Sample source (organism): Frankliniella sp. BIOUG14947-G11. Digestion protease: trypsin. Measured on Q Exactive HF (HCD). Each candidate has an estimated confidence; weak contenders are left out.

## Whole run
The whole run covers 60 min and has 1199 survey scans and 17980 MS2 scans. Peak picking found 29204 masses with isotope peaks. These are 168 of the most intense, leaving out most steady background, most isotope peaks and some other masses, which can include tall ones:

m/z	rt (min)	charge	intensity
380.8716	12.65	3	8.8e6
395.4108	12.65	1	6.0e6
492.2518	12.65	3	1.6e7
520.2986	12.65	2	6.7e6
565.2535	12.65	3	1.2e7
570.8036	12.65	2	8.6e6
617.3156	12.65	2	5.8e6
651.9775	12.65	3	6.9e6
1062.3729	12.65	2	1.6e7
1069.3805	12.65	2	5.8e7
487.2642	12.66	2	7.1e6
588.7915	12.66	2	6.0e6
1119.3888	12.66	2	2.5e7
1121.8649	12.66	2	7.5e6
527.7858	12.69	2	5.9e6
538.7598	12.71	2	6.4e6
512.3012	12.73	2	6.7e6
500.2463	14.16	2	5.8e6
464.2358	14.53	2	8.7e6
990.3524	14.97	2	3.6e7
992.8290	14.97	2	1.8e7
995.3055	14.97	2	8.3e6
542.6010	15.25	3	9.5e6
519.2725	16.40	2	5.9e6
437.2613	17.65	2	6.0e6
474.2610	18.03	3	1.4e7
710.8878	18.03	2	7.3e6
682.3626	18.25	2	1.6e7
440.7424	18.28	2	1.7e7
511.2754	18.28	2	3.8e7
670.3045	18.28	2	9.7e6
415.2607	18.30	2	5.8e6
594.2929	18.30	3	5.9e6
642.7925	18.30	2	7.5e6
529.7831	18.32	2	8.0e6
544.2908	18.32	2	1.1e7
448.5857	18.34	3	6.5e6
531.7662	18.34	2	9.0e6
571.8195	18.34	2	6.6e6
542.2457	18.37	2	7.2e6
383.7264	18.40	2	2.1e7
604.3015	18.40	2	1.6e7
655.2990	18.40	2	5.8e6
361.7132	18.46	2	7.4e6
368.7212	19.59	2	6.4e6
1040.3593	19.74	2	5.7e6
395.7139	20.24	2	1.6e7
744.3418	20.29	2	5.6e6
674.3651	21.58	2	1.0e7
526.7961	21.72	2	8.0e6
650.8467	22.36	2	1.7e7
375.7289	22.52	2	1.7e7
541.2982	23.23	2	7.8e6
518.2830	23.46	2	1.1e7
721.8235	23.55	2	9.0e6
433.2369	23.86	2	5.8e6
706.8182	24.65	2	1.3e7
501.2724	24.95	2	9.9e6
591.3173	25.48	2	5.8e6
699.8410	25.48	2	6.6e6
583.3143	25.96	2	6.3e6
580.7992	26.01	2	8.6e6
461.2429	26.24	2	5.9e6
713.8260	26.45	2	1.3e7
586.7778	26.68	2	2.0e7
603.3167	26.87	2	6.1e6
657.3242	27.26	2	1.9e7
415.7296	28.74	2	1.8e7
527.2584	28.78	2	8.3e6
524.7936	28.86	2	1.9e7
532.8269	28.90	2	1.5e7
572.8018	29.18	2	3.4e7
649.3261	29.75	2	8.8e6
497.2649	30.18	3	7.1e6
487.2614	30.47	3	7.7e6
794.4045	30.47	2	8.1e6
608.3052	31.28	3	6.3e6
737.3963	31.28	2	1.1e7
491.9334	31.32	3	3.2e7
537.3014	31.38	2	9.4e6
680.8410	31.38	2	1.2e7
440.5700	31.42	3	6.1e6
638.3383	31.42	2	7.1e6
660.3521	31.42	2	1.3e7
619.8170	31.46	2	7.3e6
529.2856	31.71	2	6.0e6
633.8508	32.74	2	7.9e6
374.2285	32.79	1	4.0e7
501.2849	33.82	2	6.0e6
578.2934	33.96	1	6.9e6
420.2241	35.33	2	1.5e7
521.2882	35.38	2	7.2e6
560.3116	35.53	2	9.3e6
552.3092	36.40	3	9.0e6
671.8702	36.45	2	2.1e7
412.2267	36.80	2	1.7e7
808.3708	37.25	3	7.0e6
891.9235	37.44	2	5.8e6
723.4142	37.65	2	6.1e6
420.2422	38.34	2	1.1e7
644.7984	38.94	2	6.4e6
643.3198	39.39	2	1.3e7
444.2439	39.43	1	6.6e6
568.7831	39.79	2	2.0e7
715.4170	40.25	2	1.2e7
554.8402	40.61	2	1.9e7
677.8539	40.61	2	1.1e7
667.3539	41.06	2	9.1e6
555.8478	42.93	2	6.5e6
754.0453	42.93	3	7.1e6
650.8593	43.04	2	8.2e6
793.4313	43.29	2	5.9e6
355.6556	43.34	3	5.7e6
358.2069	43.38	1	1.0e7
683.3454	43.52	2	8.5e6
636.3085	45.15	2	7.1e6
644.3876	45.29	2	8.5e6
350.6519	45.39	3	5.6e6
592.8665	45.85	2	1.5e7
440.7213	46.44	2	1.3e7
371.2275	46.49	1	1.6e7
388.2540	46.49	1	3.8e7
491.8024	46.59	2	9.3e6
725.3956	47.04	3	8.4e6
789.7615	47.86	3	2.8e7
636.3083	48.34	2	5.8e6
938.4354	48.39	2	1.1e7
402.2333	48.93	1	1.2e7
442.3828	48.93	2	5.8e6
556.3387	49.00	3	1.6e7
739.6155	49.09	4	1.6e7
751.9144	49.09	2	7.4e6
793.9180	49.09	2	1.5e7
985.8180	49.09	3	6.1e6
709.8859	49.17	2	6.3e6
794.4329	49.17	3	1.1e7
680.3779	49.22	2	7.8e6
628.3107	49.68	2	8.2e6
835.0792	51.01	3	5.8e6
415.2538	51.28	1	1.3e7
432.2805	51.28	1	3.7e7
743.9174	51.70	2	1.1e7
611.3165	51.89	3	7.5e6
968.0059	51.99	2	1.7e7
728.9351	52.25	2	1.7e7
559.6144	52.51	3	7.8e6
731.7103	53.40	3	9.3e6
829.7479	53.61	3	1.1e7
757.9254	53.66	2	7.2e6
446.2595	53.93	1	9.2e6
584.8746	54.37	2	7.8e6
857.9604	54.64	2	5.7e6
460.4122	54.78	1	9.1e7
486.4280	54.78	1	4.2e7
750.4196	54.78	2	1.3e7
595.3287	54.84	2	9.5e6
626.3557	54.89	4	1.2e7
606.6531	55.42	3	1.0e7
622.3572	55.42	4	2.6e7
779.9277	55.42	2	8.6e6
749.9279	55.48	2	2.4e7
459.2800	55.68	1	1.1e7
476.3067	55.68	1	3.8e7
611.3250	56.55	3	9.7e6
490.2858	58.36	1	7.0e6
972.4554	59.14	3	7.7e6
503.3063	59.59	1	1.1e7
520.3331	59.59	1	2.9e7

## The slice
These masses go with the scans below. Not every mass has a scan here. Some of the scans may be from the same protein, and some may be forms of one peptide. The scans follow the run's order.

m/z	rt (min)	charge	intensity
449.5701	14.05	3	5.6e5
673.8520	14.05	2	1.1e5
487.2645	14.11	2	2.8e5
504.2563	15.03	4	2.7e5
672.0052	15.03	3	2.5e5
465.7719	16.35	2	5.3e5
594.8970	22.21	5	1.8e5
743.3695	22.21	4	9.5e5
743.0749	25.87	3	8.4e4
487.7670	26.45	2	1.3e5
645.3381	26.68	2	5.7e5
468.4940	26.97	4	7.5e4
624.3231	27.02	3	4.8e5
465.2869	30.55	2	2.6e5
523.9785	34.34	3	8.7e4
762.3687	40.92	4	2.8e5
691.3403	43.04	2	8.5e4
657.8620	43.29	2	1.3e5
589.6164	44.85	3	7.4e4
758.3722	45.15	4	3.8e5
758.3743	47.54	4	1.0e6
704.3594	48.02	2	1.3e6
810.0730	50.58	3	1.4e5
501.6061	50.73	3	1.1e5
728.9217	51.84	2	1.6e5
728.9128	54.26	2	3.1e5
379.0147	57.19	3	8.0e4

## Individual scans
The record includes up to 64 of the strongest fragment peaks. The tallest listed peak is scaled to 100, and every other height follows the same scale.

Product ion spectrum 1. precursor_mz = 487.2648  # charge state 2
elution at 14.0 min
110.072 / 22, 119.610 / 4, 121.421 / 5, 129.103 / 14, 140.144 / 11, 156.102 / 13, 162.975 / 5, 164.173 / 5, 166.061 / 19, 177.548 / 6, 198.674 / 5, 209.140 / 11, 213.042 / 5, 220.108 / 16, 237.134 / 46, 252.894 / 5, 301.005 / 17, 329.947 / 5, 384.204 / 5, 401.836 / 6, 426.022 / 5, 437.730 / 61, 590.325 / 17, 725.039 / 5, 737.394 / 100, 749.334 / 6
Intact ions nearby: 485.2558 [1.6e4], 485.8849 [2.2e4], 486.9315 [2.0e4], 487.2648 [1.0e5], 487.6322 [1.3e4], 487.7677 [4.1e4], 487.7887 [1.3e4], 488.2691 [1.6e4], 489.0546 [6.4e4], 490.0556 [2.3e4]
Assigned peaks:
737.394  y(5)
437.730  y(6)++
237.134  b(2)
110.072  imm. H
590.325  y(4)
209.140  a(2)
384.204  b(3)
ID: VHFK[Lactyl]NTR
Confidence in the match: good
From: Large ribosomal subunit protein uL22 (LOC113214009, A0A6J1TBI5, Frankliniella occidentalis)

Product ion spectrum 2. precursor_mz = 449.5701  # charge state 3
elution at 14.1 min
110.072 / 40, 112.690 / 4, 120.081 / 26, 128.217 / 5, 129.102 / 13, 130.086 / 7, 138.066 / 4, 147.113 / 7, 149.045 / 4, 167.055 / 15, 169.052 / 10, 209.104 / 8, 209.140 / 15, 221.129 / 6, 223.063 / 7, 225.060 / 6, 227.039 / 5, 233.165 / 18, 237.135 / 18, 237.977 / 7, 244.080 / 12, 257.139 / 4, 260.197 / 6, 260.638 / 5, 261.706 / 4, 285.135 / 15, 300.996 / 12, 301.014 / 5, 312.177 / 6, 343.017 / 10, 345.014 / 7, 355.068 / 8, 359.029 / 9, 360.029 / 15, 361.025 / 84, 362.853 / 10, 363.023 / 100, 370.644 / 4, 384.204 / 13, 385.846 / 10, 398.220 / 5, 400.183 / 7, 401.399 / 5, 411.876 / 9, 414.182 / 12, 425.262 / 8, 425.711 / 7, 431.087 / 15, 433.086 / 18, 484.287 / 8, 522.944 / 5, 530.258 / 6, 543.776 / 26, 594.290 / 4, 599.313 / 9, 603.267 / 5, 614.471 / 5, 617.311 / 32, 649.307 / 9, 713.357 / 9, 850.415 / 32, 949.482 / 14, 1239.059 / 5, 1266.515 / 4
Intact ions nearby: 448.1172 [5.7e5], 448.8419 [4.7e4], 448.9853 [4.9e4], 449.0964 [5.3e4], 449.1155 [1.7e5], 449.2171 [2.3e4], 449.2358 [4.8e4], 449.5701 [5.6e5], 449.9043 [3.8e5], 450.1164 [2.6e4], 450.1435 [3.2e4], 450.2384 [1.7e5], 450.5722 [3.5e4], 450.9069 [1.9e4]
Assigned peaks:
110.072  imm. H
850.415  y(7)
617.311  y(10)++
120.081  imm. F
543.776  y(9)++
233.165  a(2)
949.482  y(8)
129.102  y(1)-H2O
384.204  internal FHV
362.853  y(9)+++
599.313  y(5)
713.357  y(6)
411.876  y(10)+++
484.287  y(4)
147.113  y(1)
425.711  y(7)++
130.086  y(1)-NH3
260.197  y(2)
398.220  b(3)
ID: IFHVHNDSHLK
Confidence in the match: firm
From: Basic juvenile hormone-suppressible protein 2-like (LOC113216224, A0A9C6U9M6, Frankliniella occidentalis)

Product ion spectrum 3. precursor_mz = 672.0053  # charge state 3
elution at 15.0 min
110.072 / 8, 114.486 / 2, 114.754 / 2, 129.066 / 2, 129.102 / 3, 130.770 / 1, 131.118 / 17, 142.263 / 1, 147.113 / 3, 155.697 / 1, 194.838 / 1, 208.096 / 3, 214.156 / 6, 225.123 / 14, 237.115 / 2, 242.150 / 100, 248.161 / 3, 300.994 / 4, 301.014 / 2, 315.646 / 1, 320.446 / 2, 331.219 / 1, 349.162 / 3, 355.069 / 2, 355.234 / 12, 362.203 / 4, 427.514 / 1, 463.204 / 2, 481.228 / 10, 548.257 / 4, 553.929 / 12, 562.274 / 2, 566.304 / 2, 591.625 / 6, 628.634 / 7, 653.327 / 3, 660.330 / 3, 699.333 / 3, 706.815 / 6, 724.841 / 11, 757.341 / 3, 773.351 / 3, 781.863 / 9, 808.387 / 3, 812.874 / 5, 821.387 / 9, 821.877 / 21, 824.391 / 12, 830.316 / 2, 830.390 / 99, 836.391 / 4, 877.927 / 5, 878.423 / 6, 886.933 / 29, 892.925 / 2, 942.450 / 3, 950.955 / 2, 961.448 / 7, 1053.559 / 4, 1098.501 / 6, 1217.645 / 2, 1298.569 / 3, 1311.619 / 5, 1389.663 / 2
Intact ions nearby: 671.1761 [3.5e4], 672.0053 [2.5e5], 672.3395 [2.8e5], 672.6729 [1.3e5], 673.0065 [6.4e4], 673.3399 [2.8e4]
Assigned peaks:
242.150  b(2)
830.390  y(14)++
886.933  y(15)++
821.877  y(14)-NH3++
225.123  b(2)-NH3
824.391  y(7)
553.929  y(14)+++
355.234  b(3)
724.841  y(12)++
481.228  y(8)++
821.387  y(14)-H2O++
781.863  y(13)++
110.072  imm. H
961.448  y(8)
591.625  y(15)+++
878.423  y(15)-NH3++
1098.501  y(9)
214.156  a(2)
1311.619  y(11)
877.927  y(15)-H2O++
362.203  y(3)
1053.559  b(9)
942.450  y(16)-NH3++
699.333  internal PNHNVH
773.351  y(13)-NH3++
129.102  y(1)-H2O
349.162  internal PNH
653.327  y(5)
147.113  y(1)
248.161  y(2)
562.274  internal PNHNV
463.204  internal PNHN
950.955  y(16)++
ID: LQIPNHNVHHGNYQNTK
Confidence in the match: firm
From: Basic juvenile hormone-suppressible protein 2-like (LOC113216224, A0A9C6U9M6, Frankliniella occidentalis)

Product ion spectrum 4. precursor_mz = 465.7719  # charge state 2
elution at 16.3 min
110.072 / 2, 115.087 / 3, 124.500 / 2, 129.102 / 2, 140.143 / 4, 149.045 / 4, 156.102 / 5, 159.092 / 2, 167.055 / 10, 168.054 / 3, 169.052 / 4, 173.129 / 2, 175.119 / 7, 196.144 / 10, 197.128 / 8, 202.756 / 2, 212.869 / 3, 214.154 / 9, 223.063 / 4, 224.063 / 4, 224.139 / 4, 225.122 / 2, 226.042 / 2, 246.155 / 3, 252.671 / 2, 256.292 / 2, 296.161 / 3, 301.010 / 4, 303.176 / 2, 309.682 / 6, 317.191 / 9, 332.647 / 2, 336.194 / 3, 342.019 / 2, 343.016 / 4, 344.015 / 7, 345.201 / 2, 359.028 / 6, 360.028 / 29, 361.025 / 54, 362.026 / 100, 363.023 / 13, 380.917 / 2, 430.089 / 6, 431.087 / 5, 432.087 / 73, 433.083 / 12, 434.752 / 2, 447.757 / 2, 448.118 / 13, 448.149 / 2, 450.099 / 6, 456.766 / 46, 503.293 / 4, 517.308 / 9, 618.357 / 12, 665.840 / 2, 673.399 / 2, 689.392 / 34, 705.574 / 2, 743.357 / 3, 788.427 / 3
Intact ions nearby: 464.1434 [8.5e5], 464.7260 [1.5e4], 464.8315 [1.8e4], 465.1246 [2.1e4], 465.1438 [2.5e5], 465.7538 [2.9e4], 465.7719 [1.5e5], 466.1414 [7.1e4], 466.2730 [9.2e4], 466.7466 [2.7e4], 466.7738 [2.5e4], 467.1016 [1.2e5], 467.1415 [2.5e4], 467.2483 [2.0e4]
Assigned peaks:
456.766  parent-H2O++
689.392  y(6)
618.357  y(5)
517.308  y(4)
214.154  a(2)
317.191  y(3)
175.119  y(1)
309.682  y(5)++
224.139  b(2)-H2O
336.194  y(6)-H2O++
296.161  b(3)-NH3
246.155  y(2)
225.122  b(2)-NH3
345.201  y(6)++
ID: QLATK[Lactyl]AAR
Confidence in the match: good
From: Histone H3 (LOC113208472, A0A6J1SS14, Frankliniella occidentalis)

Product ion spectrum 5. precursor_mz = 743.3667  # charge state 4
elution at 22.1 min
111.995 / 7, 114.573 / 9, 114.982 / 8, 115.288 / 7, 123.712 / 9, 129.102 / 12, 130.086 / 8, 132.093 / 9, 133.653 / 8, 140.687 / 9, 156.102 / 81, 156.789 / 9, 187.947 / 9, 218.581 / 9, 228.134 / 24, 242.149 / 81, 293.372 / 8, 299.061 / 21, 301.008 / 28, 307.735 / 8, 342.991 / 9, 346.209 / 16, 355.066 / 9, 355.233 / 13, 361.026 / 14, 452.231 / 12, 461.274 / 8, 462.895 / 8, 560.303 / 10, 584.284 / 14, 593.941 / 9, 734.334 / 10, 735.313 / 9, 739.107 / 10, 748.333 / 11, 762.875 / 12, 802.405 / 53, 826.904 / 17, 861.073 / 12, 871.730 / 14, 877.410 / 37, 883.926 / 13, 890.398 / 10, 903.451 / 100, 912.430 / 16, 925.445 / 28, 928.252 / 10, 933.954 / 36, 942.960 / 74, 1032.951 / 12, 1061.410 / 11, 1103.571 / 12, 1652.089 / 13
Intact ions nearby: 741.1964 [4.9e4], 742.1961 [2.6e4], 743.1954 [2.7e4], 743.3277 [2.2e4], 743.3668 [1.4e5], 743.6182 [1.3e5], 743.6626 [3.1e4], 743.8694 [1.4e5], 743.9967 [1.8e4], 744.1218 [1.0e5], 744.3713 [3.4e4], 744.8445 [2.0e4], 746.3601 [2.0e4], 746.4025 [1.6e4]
Assigned peaks:
903.451  y(9)
242.149  b(2)
802.405  y(8)
925.445  b(16)-H2O++
826.904  b(14)++
346.209  y(3)
355.233  b(3)
883.926  b(15)++
129.102  y(1)-H2O
452.231  y(9)++
762.875  b(13)++
1103.571  y(10)
739.107  parent-NH3++++
560.303  y(5)
130.086  y(1)-NH3
ID: LQIPNHNVHHGNYQNTK[Lactyl]TGGQDVAQK
Confidence in the match: tentative
From: Basic juvenile hormone-suppressible protein 2-like (LOC113216224, A0A9C6U9M6, Frankliniella occidentalis), if the peptide is right

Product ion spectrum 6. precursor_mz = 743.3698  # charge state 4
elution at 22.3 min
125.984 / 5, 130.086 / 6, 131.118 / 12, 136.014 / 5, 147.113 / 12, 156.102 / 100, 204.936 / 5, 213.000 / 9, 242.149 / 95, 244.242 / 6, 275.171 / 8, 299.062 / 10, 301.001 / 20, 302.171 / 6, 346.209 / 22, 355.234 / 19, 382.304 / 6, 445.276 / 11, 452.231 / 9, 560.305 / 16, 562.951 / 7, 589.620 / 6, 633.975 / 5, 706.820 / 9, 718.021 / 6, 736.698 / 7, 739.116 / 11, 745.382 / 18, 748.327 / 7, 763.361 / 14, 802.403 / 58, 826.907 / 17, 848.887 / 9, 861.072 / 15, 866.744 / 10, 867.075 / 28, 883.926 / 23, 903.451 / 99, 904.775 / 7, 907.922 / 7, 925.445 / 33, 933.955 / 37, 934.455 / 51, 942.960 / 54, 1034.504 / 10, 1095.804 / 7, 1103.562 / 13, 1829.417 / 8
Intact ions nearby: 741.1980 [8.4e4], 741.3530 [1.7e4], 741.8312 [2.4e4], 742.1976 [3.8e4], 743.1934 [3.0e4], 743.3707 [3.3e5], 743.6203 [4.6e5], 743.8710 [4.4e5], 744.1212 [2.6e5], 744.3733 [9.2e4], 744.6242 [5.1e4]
Relative to scan 3, this peptide measures about 956.46 Da heavier. Recurring here: scan 3's b(2), b(3) and y(1).
Assigned peaks:
903.451  y(9)
242.149  b(2)
802.403  y(8)
934.455  b(16)++
925.445  b(16)-H2O++
883.926  b(15)++
346.209  y(3)
355.234  b(3)
745.382  y(7)
826.907  b(14)++
560.305  y(5)
1103.562  y(10)
147.113  y(1)
739.116  parent-NH3++++
445.276  y(4)
1034.504  b(17)++
452.231  y(9)++
275.171  y(2)
130.086  y(1)-NH3
589.620  b(15)+++
302.171  internal TK[Lactyl]
ID: LQIPNHNVHHGNYQNTK[Lactyl]TGGQDVAQK
Confidence in the match: good
From: Basic juvenile hormone-suppressible protein 2-like (LOC113216224, A0A9C6U9M6, Frankliniella occidentalis)

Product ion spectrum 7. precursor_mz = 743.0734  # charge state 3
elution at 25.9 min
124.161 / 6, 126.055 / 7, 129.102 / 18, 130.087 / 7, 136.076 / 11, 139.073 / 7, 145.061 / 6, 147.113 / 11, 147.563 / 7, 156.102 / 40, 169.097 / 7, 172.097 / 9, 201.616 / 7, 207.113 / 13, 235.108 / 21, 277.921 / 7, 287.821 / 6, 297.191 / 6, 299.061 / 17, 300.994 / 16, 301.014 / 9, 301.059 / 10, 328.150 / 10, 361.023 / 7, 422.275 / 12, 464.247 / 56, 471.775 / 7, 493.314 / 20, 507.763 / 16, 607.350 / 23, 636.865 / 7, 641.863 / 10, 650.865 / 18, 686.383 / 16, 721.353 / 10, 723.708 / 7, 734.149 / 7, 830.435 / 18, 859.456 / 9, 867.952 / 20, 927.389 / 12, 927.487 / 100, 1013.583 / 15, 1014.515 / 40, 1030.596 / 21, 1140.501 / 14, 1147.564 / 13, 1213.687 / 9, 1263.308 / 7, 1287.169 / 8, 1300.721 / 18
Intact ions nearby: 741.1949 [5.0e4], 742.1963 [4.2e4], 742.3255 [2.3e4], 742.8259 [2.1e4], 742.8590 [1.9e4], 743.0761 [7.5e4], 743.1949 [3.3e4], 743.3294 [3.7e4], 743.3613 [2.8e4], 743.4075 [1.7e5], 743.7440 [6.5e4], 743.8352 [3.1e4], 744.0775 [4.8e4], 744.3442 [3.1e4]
Assigned peaks:
927.487  y(10)
464.247  y(10)++
1014.515  y(11)
607.350  b(12)++
867.952  y(18)++
493.314  b(5)
650.865  b(13)++
1300.721  b(13)
129.102  y(1)-H2O
830.435  y(9)
686.383  y(7)
507.763  y(11)++
1013.583  b(11)
422.275  internal PKPV
147.113  y(1)
641.863  b(13)-H2O++
1213.687  b(12)
130.087  y(1)-NH3
471.775  b(10)++
169.097  b(2)
297.191  b(3)
145.061  internal SG
ID: APKPVPPPASAK[Lactyl]SPSGPATQAAK
Confidence in the match: tentative
From: Dihydrolipoamide acetyltransferase component of pyruvate dehydrogenase complex (LOC113217257, A0A6J1TMK1, Frankliniella occidentalis), if the peptide is right

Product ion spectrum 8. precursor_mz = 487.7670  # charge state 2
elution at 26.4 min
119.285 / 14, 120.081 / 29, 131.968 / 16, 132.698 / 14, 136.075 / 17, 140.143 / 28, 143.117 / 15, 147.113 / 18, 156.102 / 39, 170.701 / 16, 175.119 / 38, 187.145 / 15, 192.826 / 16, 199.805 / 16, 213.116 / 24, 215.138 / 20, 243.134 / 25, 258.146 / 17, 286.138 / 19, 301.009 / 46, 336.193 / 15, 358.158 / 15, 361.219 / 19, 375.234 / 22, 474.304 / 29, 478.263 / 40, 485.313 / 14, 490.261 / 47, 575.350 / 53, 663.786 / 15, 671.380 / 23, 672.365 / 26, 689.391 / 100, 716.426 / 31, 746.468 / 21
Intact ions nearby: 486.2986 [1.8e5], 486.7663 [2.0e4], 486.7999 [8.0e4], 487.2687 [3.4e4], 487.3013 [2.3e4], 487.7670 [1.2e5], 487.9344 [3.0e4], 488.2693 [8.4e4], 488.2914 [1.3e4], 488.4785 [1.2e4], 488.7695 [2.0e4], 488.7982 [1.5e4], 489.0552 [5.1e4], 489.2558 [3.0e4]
Assigned peaks:
689.391  y(5)
575.350  y(4)
175.119  y(1)
474.304  y(3)
672.365  y(5)-NH3
671.380  y(5)-H2O
375.234  y(2)
286.138  b(3)
258.146  a(3)
336.193  y(5)-H2O++
ID: DGLNTVK[Lactyl]R
Confidence in the match: good
From: Protein ERGIC-53 (LOC113204221, A0A6J1S1P0, Frankliniella occidentalis)

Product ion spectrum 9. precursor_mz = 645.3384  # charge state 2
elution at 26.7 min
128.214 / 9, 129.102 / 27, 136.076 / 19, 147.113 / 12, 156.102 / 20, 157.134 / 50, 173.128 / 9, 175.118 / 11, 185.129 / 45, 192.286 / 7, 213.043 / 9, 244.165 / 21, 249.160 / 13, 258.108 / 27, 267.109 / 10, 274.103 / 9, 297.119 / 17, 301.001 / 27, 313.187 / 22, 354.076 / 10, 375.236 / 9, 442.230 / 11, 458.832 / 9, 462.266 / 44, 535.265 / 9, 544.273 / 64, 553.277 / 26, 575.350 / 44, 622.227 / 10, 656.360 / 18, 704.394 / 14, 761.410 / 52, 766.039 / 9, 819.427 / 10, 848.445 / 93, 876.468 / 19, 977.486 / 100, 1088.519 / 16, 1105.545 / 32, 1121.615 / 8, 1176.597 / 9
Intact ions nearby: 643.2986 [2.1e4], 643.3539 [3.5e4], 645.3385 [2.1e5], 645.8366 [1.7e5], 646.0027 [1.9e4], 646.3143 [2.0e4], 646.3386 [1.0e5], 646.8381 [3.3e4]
Assigned peaks:
977.486  y(8)
848.445  y(7)
544.273  y(9)-H2O++
761.410  y(6)
157.134  a(2)
185.129  b(2)
462.266  y(3)
575.350  y(4)
1105.545  y(9)
258.108  internal QE
553.277  y(9)++
313.187  b(3)
1088.519  y(9)-NH3
704.394  y(5)
442.230  b(4)
175.118  y(1)
375.236  y(2)
274.103  internal ESG
ID: ALQESGELSK[Lactyl]R
Confidence in the match: good
From: Glutaredoxin-2, mitochondrial (LOC113209275, A0A6J1SMG2, Frankliniella occidentalis)

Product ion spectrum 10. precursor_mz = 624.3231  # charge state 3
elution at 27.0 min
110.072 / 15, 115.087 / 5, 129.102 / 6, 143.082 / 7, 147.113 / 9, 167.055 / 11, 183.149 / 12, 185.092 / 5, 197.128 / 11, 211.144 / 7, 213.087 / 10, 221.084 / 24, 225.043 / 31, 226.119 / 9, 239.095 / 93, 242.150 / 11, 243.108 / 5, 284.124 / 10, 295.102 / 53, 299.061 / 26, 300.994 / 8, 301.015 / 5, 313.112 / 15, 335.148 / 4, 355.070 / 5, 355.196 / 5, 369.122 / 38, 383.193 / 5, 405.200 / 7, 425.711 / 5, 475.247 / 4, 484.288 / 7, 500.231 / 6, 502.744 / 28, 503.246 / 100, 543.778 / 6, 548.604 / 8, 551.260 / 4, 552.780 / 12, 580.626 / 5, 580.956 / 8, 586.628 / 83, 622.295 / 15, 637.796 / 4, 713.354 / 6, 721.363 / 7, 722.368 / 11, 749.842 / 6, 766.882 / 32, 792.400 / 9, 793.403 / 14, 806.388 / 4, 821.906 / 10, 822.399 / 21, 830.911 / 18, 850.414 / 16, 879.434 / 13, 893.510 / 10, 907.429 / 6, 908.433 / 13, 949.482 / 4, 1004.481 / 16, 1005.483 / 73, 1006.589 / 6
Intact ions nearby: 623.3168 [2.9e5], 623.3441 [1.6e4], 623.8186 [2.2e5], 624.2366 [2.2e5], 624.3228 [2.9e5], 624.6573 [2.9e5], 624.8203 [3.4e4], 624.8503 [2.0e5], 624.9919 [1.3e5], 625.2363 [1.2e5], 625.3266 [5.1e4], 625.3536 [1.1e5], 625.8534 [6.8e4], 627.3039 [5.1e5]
Compared with scan 2, this peptide measures about 524.26 Da heavier. The peaks in common include scan 2's y(1), y(4), y(6), y(7), y(7)++, y(8) and y(9)++. Shifted by that mass, divided by the ion's charge: scan 2's y(10)++ to 879.434 (y(15)++ here), y(10)+++ to 586.628 (y(15)+++ here).
Assigned peaks:
586.628  y(15)+++
766.882  y(13)++
822.399  y(14)-NH3++
830.911  y(14)++
850.414  y(7)
110.072  imm. H
879.434  y(15)++
183.149  a(2)
821.906  y(14)-H2O++
147.113  y(1)
484.288  y(4)
211.144  b(2)
129.102  y(1)-H2O
713.354  y(6)
543.778  y(9)++
425.711  y(7)++
949.482  y(8)
806.388  b(14)++
475.247  y(8)++
ID: LPQGEIFHVHNDSHLK
Confidence in the match: firm
From: Basic juvenile hormone-suppressible protein 2-like (LOC113216224, A0A9C6U9M6, Frankliniella occidentalis)

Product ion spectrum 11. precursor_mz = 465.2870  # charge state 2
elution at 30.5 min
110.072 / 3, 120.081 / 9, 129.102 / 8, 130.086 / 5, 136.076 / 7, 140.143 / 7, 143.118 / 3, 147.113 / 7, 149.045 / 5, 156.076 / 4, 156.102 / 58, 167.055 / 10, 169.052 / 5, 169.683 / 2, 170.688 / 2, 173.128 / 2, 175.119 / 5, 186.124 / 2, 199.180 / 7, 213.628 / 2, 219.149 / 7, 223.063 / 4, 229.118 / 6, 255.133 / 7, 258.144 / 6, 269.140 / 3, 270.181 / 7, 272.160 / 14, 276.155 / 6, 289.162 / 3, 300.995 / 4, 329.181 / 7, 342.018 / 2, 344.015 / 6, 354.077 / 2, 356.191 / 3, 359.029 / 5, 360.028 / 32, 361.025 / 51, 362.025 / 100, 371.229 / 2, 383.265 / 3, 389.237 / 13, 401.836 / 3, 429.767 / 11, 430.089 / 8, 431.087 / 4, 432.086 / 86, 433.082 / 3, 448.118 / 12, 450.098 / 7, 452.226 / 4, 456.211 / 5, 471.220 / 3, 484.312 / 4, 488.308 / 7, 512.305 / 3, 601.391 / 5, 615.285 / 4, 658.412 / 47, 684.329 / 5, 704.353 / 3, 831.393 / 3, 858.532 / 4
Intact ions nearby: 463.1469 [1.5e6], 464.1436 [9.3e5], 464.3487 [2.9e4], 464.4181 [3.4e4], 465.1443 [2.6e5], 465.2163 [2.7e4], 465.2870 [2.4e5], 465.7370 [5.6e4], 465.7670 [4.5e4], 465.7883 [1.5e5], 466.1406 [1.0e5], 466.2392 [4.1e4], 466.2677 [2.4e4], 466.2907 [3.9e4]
Assigned peaks:
658.412  y(6)
272.160  b(2)
429.767  y(7)++
129.102  y(1)-H2O
147.113  y(1)
255.133  b(2)-NH3
130.086  y(1)-NH3
858.532  y(7)
484.312  b(4)
371.229  b(3)
ID: AK[Lactyl]VLPTTK
Confidence in the match: good
From: ATP-dependent DNA helicase (LOC113211074, A0A6J1SW24, Frankliniella occidentalis)

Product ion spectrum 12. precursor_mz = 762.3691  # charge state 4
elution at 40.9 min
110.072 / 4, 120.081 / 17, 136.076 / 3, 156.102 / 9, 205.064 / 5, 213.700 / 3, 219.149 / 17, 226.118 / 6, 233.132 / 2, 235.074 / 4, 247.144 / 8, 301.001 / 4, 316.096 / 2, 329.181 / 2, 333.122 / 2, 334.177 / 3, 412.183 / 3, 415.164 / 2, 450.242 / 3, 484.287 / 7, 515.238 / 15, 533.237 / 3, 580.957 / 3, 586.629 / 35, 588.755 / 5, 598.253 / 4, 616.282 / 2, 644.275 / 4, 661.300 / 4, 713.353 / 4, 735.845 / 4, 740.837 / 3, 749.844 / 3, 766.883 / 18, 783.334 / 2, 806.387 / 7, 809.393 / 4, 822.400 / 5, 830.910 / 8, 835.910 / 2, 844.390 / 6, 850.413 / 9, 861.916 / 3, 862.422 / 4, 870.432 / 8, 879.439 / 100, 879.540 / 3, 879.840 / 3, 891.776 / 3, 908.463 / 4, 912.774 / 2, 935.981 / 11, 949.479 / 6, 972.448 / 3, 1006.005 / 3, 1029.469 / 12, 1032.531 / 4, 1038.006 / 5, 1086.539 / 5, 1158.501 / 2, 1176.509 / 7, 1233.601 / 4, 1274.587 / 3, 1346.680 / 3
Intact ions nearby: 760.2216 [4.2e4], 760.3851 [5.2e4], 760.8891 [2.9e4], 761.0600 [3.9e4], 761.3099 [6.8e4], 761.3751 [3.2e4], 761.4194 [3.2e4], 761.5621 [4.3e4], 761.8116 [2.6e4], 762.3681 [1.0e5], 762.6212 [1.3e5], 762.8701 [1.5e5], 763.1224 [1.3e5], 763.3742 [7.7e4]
Assigned peaks:
879.439  y(15)++
586.629  y(15)+++
766.883  y(13)++
219.149  a(2)
120.081  imm. F
935.981  y(16)++
850.413  y(7)
830.910  y(14)++
870.432  y(15)-H2O++
247.144  b(2)
484.287  y(4)
949.479  y(8)
226.118  internal PQ
1038.006  y(18)++
822.400  y(14)-NH3++
205.064  internal GM[Oxidation]
1086.539  y(9)
1233.601  y(10)
713.353  y(6)
110.072  imm. H
136.076  imm. Y
1006.005  y(18)-CH4SO++
1346.680  y(11)
412.183  internal PQGE
334.177  b(3)
ID: FVSMYK[hydroxyisobutyryl]Q[Deamidated]GM[Oxidation]LPQGEIFHVHNDSHLK selected as M+1
Confidence in the match: speculative
Other candidates: FVSMYK[hydroxyisobutyryl]QGM[Oxidation]LPQGEIFHVHNDSHLK selected as M+2 (speculative)
Deamidation and a 13C precursor both add about 1 Da.
From: Basic juvenile hormone-suppressible protein 2-like (LOC113216224, A0A9C6U9M6, Frankliniella occidentalis), if the peptide is right

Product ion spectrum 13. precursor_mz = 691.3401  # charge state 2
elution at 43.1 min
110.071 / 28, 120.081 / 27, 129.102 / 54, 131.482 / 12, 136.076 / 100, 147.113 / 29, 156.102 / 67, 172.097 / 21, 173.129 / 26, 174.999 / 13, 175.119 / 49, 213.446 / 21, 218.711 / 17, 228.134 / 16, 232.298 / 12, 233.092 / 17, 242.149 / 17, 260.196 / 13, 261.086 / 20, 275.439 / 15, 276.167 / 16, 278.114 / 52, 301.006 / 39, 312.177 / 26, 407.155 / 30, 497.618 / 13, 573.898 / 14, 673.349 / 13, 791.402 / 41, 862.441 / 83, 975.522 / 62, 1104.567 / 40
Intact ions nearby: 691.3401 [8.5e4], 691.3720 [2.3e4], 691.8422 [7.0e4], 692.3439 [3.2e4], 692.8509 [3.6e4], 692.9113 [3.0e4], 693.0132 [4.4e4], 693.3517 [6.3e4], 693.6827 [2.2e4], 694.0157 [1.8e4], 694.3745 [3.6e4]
Assigned peaks:
136.076  imm. Y
862.441  y(6)
975.522  y(7)
278.114  b(2)
175.119  y(1)
1104.567  y(8)
407.155  b(3)
261.086  b(2)-NH3
276.167  y(2)
ID: YNELAK[Lactyl]EWTR
Confidence in the match: good
From: E2 ubiquitin-conjugating enzyme (LOC113212711, A0A6J1T2W4, Frankliniella occidentalis)

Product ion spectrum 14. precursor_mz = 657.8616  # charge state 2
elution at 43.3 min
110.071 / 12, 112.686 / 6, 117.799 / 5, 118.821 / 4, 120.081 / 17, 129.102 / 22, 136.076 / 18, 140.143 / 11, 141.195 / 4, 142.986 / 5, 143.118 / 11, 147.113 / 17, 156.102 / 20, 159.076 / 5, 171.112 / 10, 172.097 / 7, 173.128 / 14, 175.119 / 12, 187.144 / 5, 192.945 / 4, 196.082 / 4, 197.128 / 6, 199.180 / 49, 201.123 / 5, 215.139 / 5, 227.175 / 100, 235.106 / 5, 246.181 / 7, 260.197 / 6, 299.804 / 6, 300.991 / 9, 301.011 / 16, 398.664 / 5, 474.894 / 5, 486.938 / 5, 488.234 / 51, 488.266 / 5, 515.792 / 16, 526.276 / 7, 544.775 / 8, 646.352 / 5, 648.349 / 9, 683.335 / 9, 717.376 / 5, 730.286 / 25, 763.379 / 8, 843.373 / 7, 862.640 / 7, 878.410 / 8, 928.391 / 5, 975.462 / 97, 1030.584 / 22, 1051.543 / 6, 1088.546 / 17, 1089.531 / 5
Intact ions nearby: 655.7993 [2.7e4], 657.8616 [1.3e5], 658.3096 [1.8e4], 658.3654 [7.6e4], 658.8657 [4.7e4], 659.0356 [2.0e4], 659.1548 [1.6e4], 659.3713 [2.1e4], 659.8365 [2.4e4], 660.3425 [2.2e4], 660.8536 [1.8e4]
Assigned peaks:
227.175  b(2)
975.462  y(8)
488.234  y(8)++
199.180  a(2)
730.286  internal PDDSK[Lactyl]D
129.102  y(1)-H2O
1088.546  y(9)
147.113  y(1)
648.349  y(5)
763.379  y(6)
878.410  y(7)
544.775  y(9)++
246.181  y(2)
ID: ILLPDDSK[Lactyl]DVK
Confidence in the match: good
From: Dihydrolipoamide acetyltransferase component of pyruvate dehydrogenase complex (LOC113217257, A0A6J1TMK1, Frankliniella occidentalis)

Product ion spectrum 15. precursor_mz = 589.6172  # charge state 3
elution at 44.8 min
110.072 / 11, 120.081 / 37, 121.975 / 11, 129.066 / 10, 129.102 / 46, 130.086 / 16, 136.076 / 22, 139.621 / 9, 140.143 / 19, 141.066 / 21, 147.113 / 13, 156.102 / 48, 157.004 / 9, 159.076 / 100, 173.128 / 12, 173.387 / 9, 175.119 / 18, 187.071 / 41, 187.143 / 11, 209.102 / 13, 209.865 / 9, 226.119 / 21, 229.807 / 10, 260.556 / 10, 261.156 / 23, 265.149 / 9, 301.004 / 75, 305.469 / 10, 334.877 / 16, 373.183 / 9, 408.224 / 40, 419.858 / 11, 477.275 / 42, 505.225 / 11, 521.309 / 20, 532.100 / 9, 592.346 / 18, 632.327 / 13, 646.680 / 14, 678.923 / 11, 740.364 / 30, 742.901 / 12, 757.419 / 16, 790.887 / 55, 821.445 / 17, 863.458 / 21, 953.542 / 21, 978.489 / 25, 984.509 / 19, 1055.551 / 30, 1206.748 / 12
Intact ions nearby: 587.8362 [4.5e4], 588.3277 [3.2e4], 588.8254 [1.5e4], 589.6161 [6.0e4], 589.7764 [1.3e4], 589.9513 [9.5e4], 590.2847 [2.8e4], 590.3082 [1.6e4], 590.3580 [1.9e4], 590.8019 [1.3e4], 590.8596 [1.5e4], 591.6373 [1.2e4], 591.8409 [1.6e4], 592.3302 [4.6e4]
Assigned peaks:
159.076  a(2)
790.887  y(14)++
129.102  y(1)-H2O
187.071  b(2)
408.224  y(3)
120.081  imm. F
740.364  y(13)++
1055.551  y(9)
261.156  y(2)
136.076  imm. Y
521.309  y(4)
984.509  y(8)
592.346  y(5)
821.445  y(7)
130.086  y(1)-NH3
632.327  y(11)++
147.113  y(1)
209.102  internal AH
110.072  imm. H
ID: DATTDAHAYTQAIFNK
Confidence in the match: firm
From: Basic juvenile hormone-suppressible protein 2-like (LOC113216224, A0A9C6U9M6, Frankliniella occidentalis)

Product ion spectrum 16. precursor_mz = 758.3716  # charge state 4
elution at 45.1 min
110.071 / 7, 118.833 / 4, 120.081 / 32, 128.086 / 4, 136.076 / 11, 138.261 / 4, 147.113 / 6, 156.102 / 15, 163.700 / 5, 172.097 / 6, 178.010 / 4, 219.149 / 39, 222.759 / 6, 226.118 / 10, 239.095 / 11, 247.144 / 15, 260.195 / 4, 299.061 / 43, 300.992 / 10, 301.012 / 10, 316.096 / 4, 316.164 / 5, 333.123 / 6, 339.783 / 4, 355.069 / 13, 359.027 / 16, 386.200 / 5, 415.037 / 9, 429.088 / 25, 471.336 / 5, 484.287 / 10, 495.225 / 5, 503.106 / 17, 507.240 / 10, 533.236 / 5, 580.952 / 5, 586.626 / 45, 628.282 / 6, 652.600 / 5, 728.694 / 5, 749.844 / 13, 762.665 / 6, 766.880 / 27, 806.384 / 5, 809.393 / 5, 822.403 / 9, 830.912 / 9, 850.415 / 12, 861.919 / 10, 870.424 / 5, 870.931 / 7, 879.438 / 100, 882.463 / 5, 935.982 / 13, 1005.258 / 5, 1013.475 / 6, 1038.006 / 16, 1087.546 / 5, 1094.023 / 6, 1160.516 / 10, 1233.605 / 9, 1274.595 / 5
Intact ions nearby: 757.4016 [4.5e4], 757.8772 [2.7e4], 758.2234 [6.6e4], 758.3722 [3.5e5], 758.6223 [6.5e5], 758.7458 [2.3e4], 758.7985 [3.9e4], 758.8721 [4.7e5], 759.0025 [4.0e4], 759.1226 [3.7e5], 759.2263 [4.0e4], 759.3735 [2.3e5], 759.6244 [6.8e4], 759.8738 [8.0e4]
Against scan 10, this peptide measures about 1159.51 Da heavier. Shared peaks include scan 10's y(1), y(4), y(7), y(13)++, y(14)++, y(15)++ and y(15)+++.
Assigned peaks:
879.438  y(15)++
586.626  y(15)+++
219.149  a(2)
120.081  imm. F
766.880  y(13)++
1038.006  y(18)++
247.144  b(2)
935.982  y(16)++
850.415  y(7)
136.076  imm. Y
1160.516  b(9)
507.240  b(8)++
484.287  y(4)
226.118  internal PQ
822.403  y(14)-NH3++
830.912  y(14)++
1233.605  y(10)
870.931  y(15)-NH3++
110.071  imm. H
1013.475  b(8)
147.113  y(1)
333.123  internal QGM[Oxidation]
628.282  b(5)
386.200  internal K[Lactyl]QG
870.424  y(15)-H2O++
316.164  b(3)-H2O
533.236  internal K[Lactyl]QGM[Oxidation]
495.225  internal MYK[Lactyl]
260.195  y(2)
ID: FVSMYK[Lactyl]QGM[Oxidation]LPQGEIFHVHNDSHLK
Confidence in the match: fair
From: Basic juvenile hormone-suppressible protein 2-like (LOC113216224, A0A9C6U9M6, Frankliniella occidentalis), if the peptide is right

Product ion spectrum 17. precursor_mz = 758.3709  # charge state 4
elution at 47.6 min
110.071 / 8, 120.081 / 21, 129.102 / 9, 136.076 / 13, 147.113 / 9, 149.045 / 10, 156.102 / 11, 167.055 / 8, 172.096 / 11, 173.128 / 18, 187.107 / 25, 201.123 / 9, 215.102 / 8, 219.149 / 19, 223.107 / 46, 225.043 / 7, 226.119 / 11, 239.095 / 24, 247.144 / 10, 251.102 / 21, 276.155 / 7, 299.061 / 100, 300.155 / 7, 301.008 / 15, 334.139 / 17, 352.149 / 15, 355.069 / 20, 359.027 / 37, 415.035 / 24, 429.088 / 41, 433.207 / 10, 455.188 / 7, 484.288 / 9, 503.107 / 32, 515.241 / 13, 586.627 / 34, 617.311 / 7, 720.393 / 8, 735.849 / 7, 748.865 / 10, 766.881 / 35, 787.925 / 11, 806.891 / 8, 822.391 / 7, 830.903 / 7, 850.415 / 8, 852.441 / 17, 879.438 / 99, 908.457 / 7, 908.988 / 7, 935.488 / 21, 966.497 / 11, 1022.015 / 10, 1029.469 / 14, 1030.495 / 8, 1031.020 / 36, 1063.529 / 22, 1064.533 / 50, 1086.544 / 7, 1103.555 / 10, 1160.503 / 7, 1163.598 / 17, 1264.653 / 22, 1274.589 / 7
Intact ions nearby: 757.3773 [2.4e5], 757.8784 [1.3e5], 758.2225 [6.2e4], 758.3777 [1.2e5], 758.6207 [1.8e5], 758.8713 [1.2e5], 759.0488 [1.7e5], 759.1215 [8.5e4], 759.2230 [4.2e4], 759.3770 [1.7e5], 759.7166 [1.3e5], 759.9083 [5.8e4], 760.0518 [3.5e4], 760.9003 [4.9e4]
Assigned peaks:
879.438  y(15)++
766.881  y(13)++
586.627  y(15)+++
120.081  imm. F
219.149  a(2)
136.076  imm. Y
247.144  b(2)
147.113  y(1)
484.288  y(4)
129.102  y(1)-H2O
110.071  imm. H
850.415  y(7)
300.155  internal GEI
1086.544  y(9)
822.391  y(14)-NH3++
617.311  y(10)++
830.903  y(14)++
ID: FVSMYK[hydroxyisobutyryl]Q[Deamidated]GMLPQGEIFHVHNDSHLK selected as M+1
Confidence in the match: speculative
Other candidates: FVSMYK[hydroxyisobutyryl]QGMLPQGEIFHVHNDSHLK selected as M+2 (speculative)
Deamidation and a 13C precursor both add about 1 Da.
From: Basic juvenile hormone-suppressible protein 2-like (LOC113216224, A0A9C6U9M6, Frankliniella occidentalis), if the peptide is right

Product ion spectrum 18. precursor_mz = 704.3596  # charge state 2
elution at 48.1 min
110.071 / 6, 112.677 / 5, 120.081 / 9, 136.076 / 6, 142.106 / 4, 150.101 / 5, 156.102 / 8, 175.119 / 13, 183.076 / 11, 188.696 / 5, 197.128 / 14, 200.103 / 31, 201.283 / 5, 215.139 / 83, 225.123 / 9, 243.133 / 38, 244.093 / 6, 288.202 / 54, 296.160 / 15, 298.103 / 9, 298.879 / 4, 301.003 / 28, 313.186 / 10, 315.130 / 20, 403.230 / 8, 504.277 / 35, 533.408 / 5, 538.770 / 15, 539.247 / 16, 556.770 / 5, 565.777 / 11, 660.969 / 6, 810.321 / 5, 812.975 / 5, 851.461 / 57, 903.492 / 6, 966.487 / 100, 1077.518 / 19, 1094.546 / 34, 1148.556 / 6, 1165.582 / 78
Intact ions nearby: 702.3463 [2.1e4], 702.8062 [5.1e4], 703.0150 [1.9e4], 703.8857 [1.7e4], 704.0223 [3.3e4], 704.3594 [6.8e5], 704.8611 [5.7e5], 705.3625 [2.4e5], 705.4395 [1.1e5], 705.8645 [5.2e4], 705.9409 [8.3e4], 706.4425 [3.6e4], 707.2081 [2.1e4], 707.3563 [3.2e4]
Assigned peaks:
966.487  y(7)
215.139  a(2)
1165.582  y(9)
851.461  y(6)
288.202  y(2)
243.133  b(2)
504.277  y(4)
1094.546  y(8)
200.103  internal AQ
315.130  internal AQD
1077.518  y(8)-NH3
539.247  b(5)-H2O
296.160  b(3)-H2O
538.770  y(8)-H2O++
175.119  y(1)
313.186  internal IAQ
120.081  imm. F
225.123  b(2)-H2O
403.230  y(3)
1148.556  y(9)-NH3
244.093  internal QD
ID: EIAQDFK[Lactyl]TDLR
Confidence in the match: good
From: Histone H3 (LOC113208472, A0A6J1SS14, Frankliniella occidentalis)

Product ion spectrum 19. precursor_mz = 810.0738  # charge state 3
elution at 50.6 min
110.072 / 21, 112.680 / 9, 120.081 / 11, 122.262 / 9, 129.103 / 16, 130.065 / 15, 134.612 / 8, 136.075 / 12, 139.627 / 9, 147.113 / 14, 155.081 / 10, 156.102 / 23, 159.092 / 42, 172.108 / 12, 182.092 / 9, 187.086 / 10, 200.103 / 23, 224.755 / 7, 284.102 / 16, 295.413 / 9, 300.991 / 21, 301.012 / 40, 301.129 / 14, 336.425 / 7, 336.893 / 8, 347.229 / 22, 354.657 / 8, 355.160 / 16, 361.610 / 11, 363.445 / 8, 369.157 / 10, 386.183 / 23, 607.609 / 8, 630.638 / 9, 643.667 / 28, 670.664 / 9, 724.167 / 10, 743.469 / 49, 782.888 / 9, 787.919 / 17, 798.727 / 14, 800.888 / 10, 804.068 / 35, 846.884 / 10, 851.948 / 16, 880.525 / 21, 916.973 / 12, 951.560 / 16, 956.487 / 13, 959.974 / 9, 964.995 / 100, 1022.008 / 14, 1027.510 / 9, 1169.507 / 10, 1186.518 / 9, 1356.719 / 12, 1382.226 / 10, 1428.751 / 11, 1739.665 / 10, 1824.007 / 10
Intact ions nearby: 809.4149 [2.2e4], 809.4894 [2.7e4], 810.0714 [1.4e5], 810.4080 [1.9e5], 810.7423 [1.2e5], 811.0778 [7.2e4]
Assigned peaks:
964.995  y(16)++
743.469  y(6)
159.092  imm. W
804.068  parent-H2O+++
200.103  b(2)
386.183  b(3)
347.229  y(2)
110.072  imm. H
880.525  y(7)
787.919  y(13)++
851.948  y(14)++
129.103  y(1)-H2O
951.560  y(8)
355.160  internal PEQ
301.129  internal WN
1022.008  y(17)++
147.113  y(1)
956.487  y(16)-NH3++
172.108  a(2)
1356.719  y(11)
136.075  imm. Y
120.081  imm. F
1169.507  b(10)-NH3
369.157  b(3)-NH3
182.092  b(2)-H2O
1186.518  b(10)
ID: QAWNPEQFANQYAHPTVVK[Lactyl]K
Confidence in the match: good
From: Basic juvenile hormone-suppressible protein 2-like (LOC113216224, A0A9C6U9M6, Frankliniella occidentalis)

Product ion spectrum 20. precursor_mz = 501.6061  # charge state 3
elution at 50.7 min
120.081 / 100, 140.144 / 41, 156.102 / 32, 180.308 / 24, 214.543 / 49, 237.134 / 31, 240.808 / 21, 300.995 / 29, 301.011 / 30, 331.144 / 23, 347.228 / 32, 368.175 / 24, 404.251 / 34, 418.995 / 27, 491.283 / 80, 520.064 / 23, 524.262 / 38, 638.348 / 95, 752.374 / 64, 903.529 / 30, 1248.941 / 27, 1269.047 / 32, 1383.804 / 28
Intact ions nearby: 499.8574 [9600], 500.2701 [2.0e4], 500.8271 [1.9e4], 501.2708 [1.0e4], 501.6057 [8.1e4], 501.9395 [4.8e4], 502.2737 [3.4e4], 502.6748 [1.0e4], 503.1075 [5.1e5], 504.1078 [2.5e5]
Assigned peaks:
120.081  imm. F
638.348  y(5)
491.283  y(4)
752.374  b(7)
524.262  b(5)
404.251  y(3)
347.228  y(2)
237.134  b(2)
368.175  b(3)
ID: VHMVGIDIFSGK[Lactyl]K
Confidence in the match: fair
Other candidates: VHMVGIDIFSGKK[Lactyl] (speculative)
These differ only in where the modification sits.
From: Eukaryotic translation initiation factor 5A (LOC113205282, A0A6J1SBK3, Frankliniella occidentalis)

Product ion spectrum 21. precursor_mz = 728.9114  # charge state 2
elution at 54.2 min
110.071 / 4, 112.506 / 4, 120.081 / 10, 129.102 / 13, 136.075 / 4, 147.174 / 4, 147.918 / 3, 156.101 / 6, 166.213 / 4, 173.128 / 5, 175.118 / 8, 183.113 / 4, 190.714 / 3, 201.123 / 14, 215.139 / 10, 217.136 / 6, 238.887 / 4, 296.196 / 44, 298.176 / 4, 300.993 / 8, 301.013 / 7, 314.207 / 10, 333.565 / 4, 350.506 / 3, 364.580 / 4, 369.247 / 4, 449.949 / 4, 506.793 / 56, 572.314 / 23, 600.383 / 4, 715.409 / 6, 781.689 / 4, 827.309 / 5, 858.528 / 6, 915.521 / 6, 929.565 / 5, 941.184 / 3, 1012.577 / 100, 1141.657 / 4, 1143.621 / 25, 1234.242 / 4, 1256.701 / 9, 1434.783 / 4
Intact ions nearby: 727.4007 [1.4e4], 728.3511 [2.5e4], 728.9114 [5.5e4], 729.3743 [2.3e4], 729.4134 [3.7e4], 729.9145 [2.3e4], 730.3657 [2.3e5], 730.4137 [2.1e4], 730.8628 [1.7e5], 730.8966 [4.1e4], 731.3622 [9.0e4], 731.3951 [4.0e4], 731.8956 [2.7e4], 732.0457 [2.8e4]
Assigned peaks:
1012.577  y(8)
506.793  y(8)++
296.196  b(3)-H2O
1143.621  y(9)
572.314  y(9)++
201.123  b(2)
314.207  b(3)
215.139  internal TI
1256.701  y(10)
175.118  y(1)
715.409  y(6)
915.521  y(7)
173.128  a(2)
298.176  internal PK[Lactyl]
183.113  b(2)-H2O
600.383  y(5)
ID: VTIMPK[Lactyl]DIQLAR
Confidence in the match: good
From: Histone H3 (LOC113208472, A0A6J1SS14, Frankliniella occidentalis)

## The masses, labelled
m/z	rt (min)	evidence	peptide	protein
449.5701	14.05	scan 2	IFHVHNDSHLK	Basic juvenile hormone-suppressible protein 2-like (A0A9C6U9M6)
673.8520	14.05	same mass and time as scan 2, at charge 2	IFHVHNDSHLK	Basic juvenile hormone-suppressible protein 2-like (A0A9C6U9M6)
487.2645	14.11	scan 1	VHFK[Lactyl]NTR	Large ribosomal subunit protein uL22 (A0A6J1TBI5)
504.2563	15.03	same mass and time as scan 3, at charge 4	LQIPNHNVHHGNYQNTK	Basic juvenile hormone-suppressible protein 2-like (A0A9C6U9M6)
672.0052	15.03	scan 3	LQIPNHNVHHGNYQNTK	Basic juvenile hormone-suppressible protein 2-like (A0A9C6U9M6)
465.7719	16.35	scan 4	QLATK[Lactyl]AAR	Histone H3 (A0A6J1SS14)
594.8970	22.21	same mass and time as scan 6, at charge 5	LQIPNHNVHHGNYQNTK[Lactyl]TGGQDVAQK	Basic juvenile hormone-suppressible protein 2-like (A0A9C6U9M6)
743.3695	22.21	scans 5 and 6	LQIPNHNVHHGNYQNTK[Lactyl]TGGQDVAQK	Basic juvenile hormone-suppressible protein 2-like (A0A9C6U9M6)
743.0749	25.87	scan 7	APKPVPPPASAK[Lactyl]SPSGPATQAAK (only a guess)	Dihydrolipoamide acetyltransferase component of pyruvate dehydrogenase complex (A0A6J1TMK1), if the peptide is right
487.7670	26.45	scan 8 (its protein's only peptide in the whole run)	DGLNTVK[Lactyl]R	Protein ERGIC-53 (A0A6J1S1P0) (rests on one peptide)
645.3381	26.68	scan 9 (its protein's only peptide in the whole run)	ALQESGELSK[Lactyl]R	Glutaredoxin-2, mitochondrial (A0A6J1SMG2) (rests on one peptide)
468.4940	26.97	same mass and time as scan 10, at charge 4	LPQGEIFHVHNDSHLK	Basic juvenile hormone-suppressible protein 2-like (A0A9C6U9M6)
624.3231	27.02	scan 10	LPQGEIFHVHNDSHLK	Basic juvenile hormone-suppressible protein 2-like (A0A9C6U9M6)
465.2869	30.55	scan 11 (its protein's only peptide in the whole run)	AK[Lactyl]VLPTTK	ATP-dependent DNA helicase (A0A6J1SW24) (rests on one peptide)
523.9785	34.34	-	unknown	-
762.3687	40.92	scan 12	FVSMYK[hydroxyisobutyryl]Q[Deamidated]GM[Oxidation]LPQGEIFHVHNDSHLK selected as M+1 (only a guess)	Basic juvenile hormone-suppressible protein 2-like (A0A9C6U9M6), if the peptide is right
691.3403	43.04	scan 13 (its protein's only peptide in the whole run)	YNELAK[Lactyl]EWTR	E2 ubiquitin-conjugating enzyme (A0A6J1T2W4) (rests on one peptide)
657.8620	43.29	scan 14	ILLPDDSK[Lactyl]DVK	Dihydrolipoamide acetyltransferase component of pyruvate dehydrogenase complex (A0A6J1TMK1)
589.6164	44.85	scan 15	DATTDAHAYTQAIFNK	Basic juvenile hormone-suppressible protein 2-like (A0A9C6U9M6)
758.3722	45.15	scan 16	FVSMYK[Lactyl]QGM[Oxidation]LPQGEIFHVHNDSHLK (uncertain)	Basic juvenile hormone-suppressible protein 2-like (A0A9C6U9M6), if the peptide is right
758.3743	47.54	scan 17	FVSMYK[hydroxyisobutyryl]Q[Deamidated]GMLPQGEIFHVHNDSHLK selected as M+1 (only a guess)	Basic juvenile hormone-suppressible protein 2-like (A0A9C6U9M6), if the peptide is right
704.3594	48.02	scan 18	EIAQDFK[Lactyl]TDLR	Histone H3 (A0A6J1SS14)
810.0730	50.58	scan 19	QAWNPEQFANQYAHPTVVK[Lactyl]K	Basic juvenile hormone-suppressible protein 2-like (A0A9C6U9M6)
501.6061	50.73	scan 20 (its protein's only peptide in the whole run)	VHMVGIDIFSGK[Lactyl]K (site uncertain)	Eukaryotic translation initiation factor 5A (A0A6J1SBK3) (rests on one peptide)
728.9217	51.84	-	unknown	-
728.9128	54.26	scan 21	VTIMPK[Lactyl]DIQLAR	Histone H3 (A0A6J1SS14)
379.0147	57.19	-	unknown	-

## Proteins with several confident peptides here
- Scans 2, 3, 6, 10, 15 and 19: 6 peptides of Basic juvenile hormone-suppressible protein 2-like (LOC113216224, A0A9C6U9M6, Frankliniella occidentalis). These scans cover residues 18-43, 68-87, 97-112 and 161-176 of its 213 residues. Scans 5, 12, 16 and 17 may belong here too.
- Scans 4, 18 and 21: 3 peptides of Histone H3 (LOC113208472, A0A6J1SS14, Frankliniella occidentalis). These scans cover residues 20-27, 74-84 and 118-129 of its 136 residues.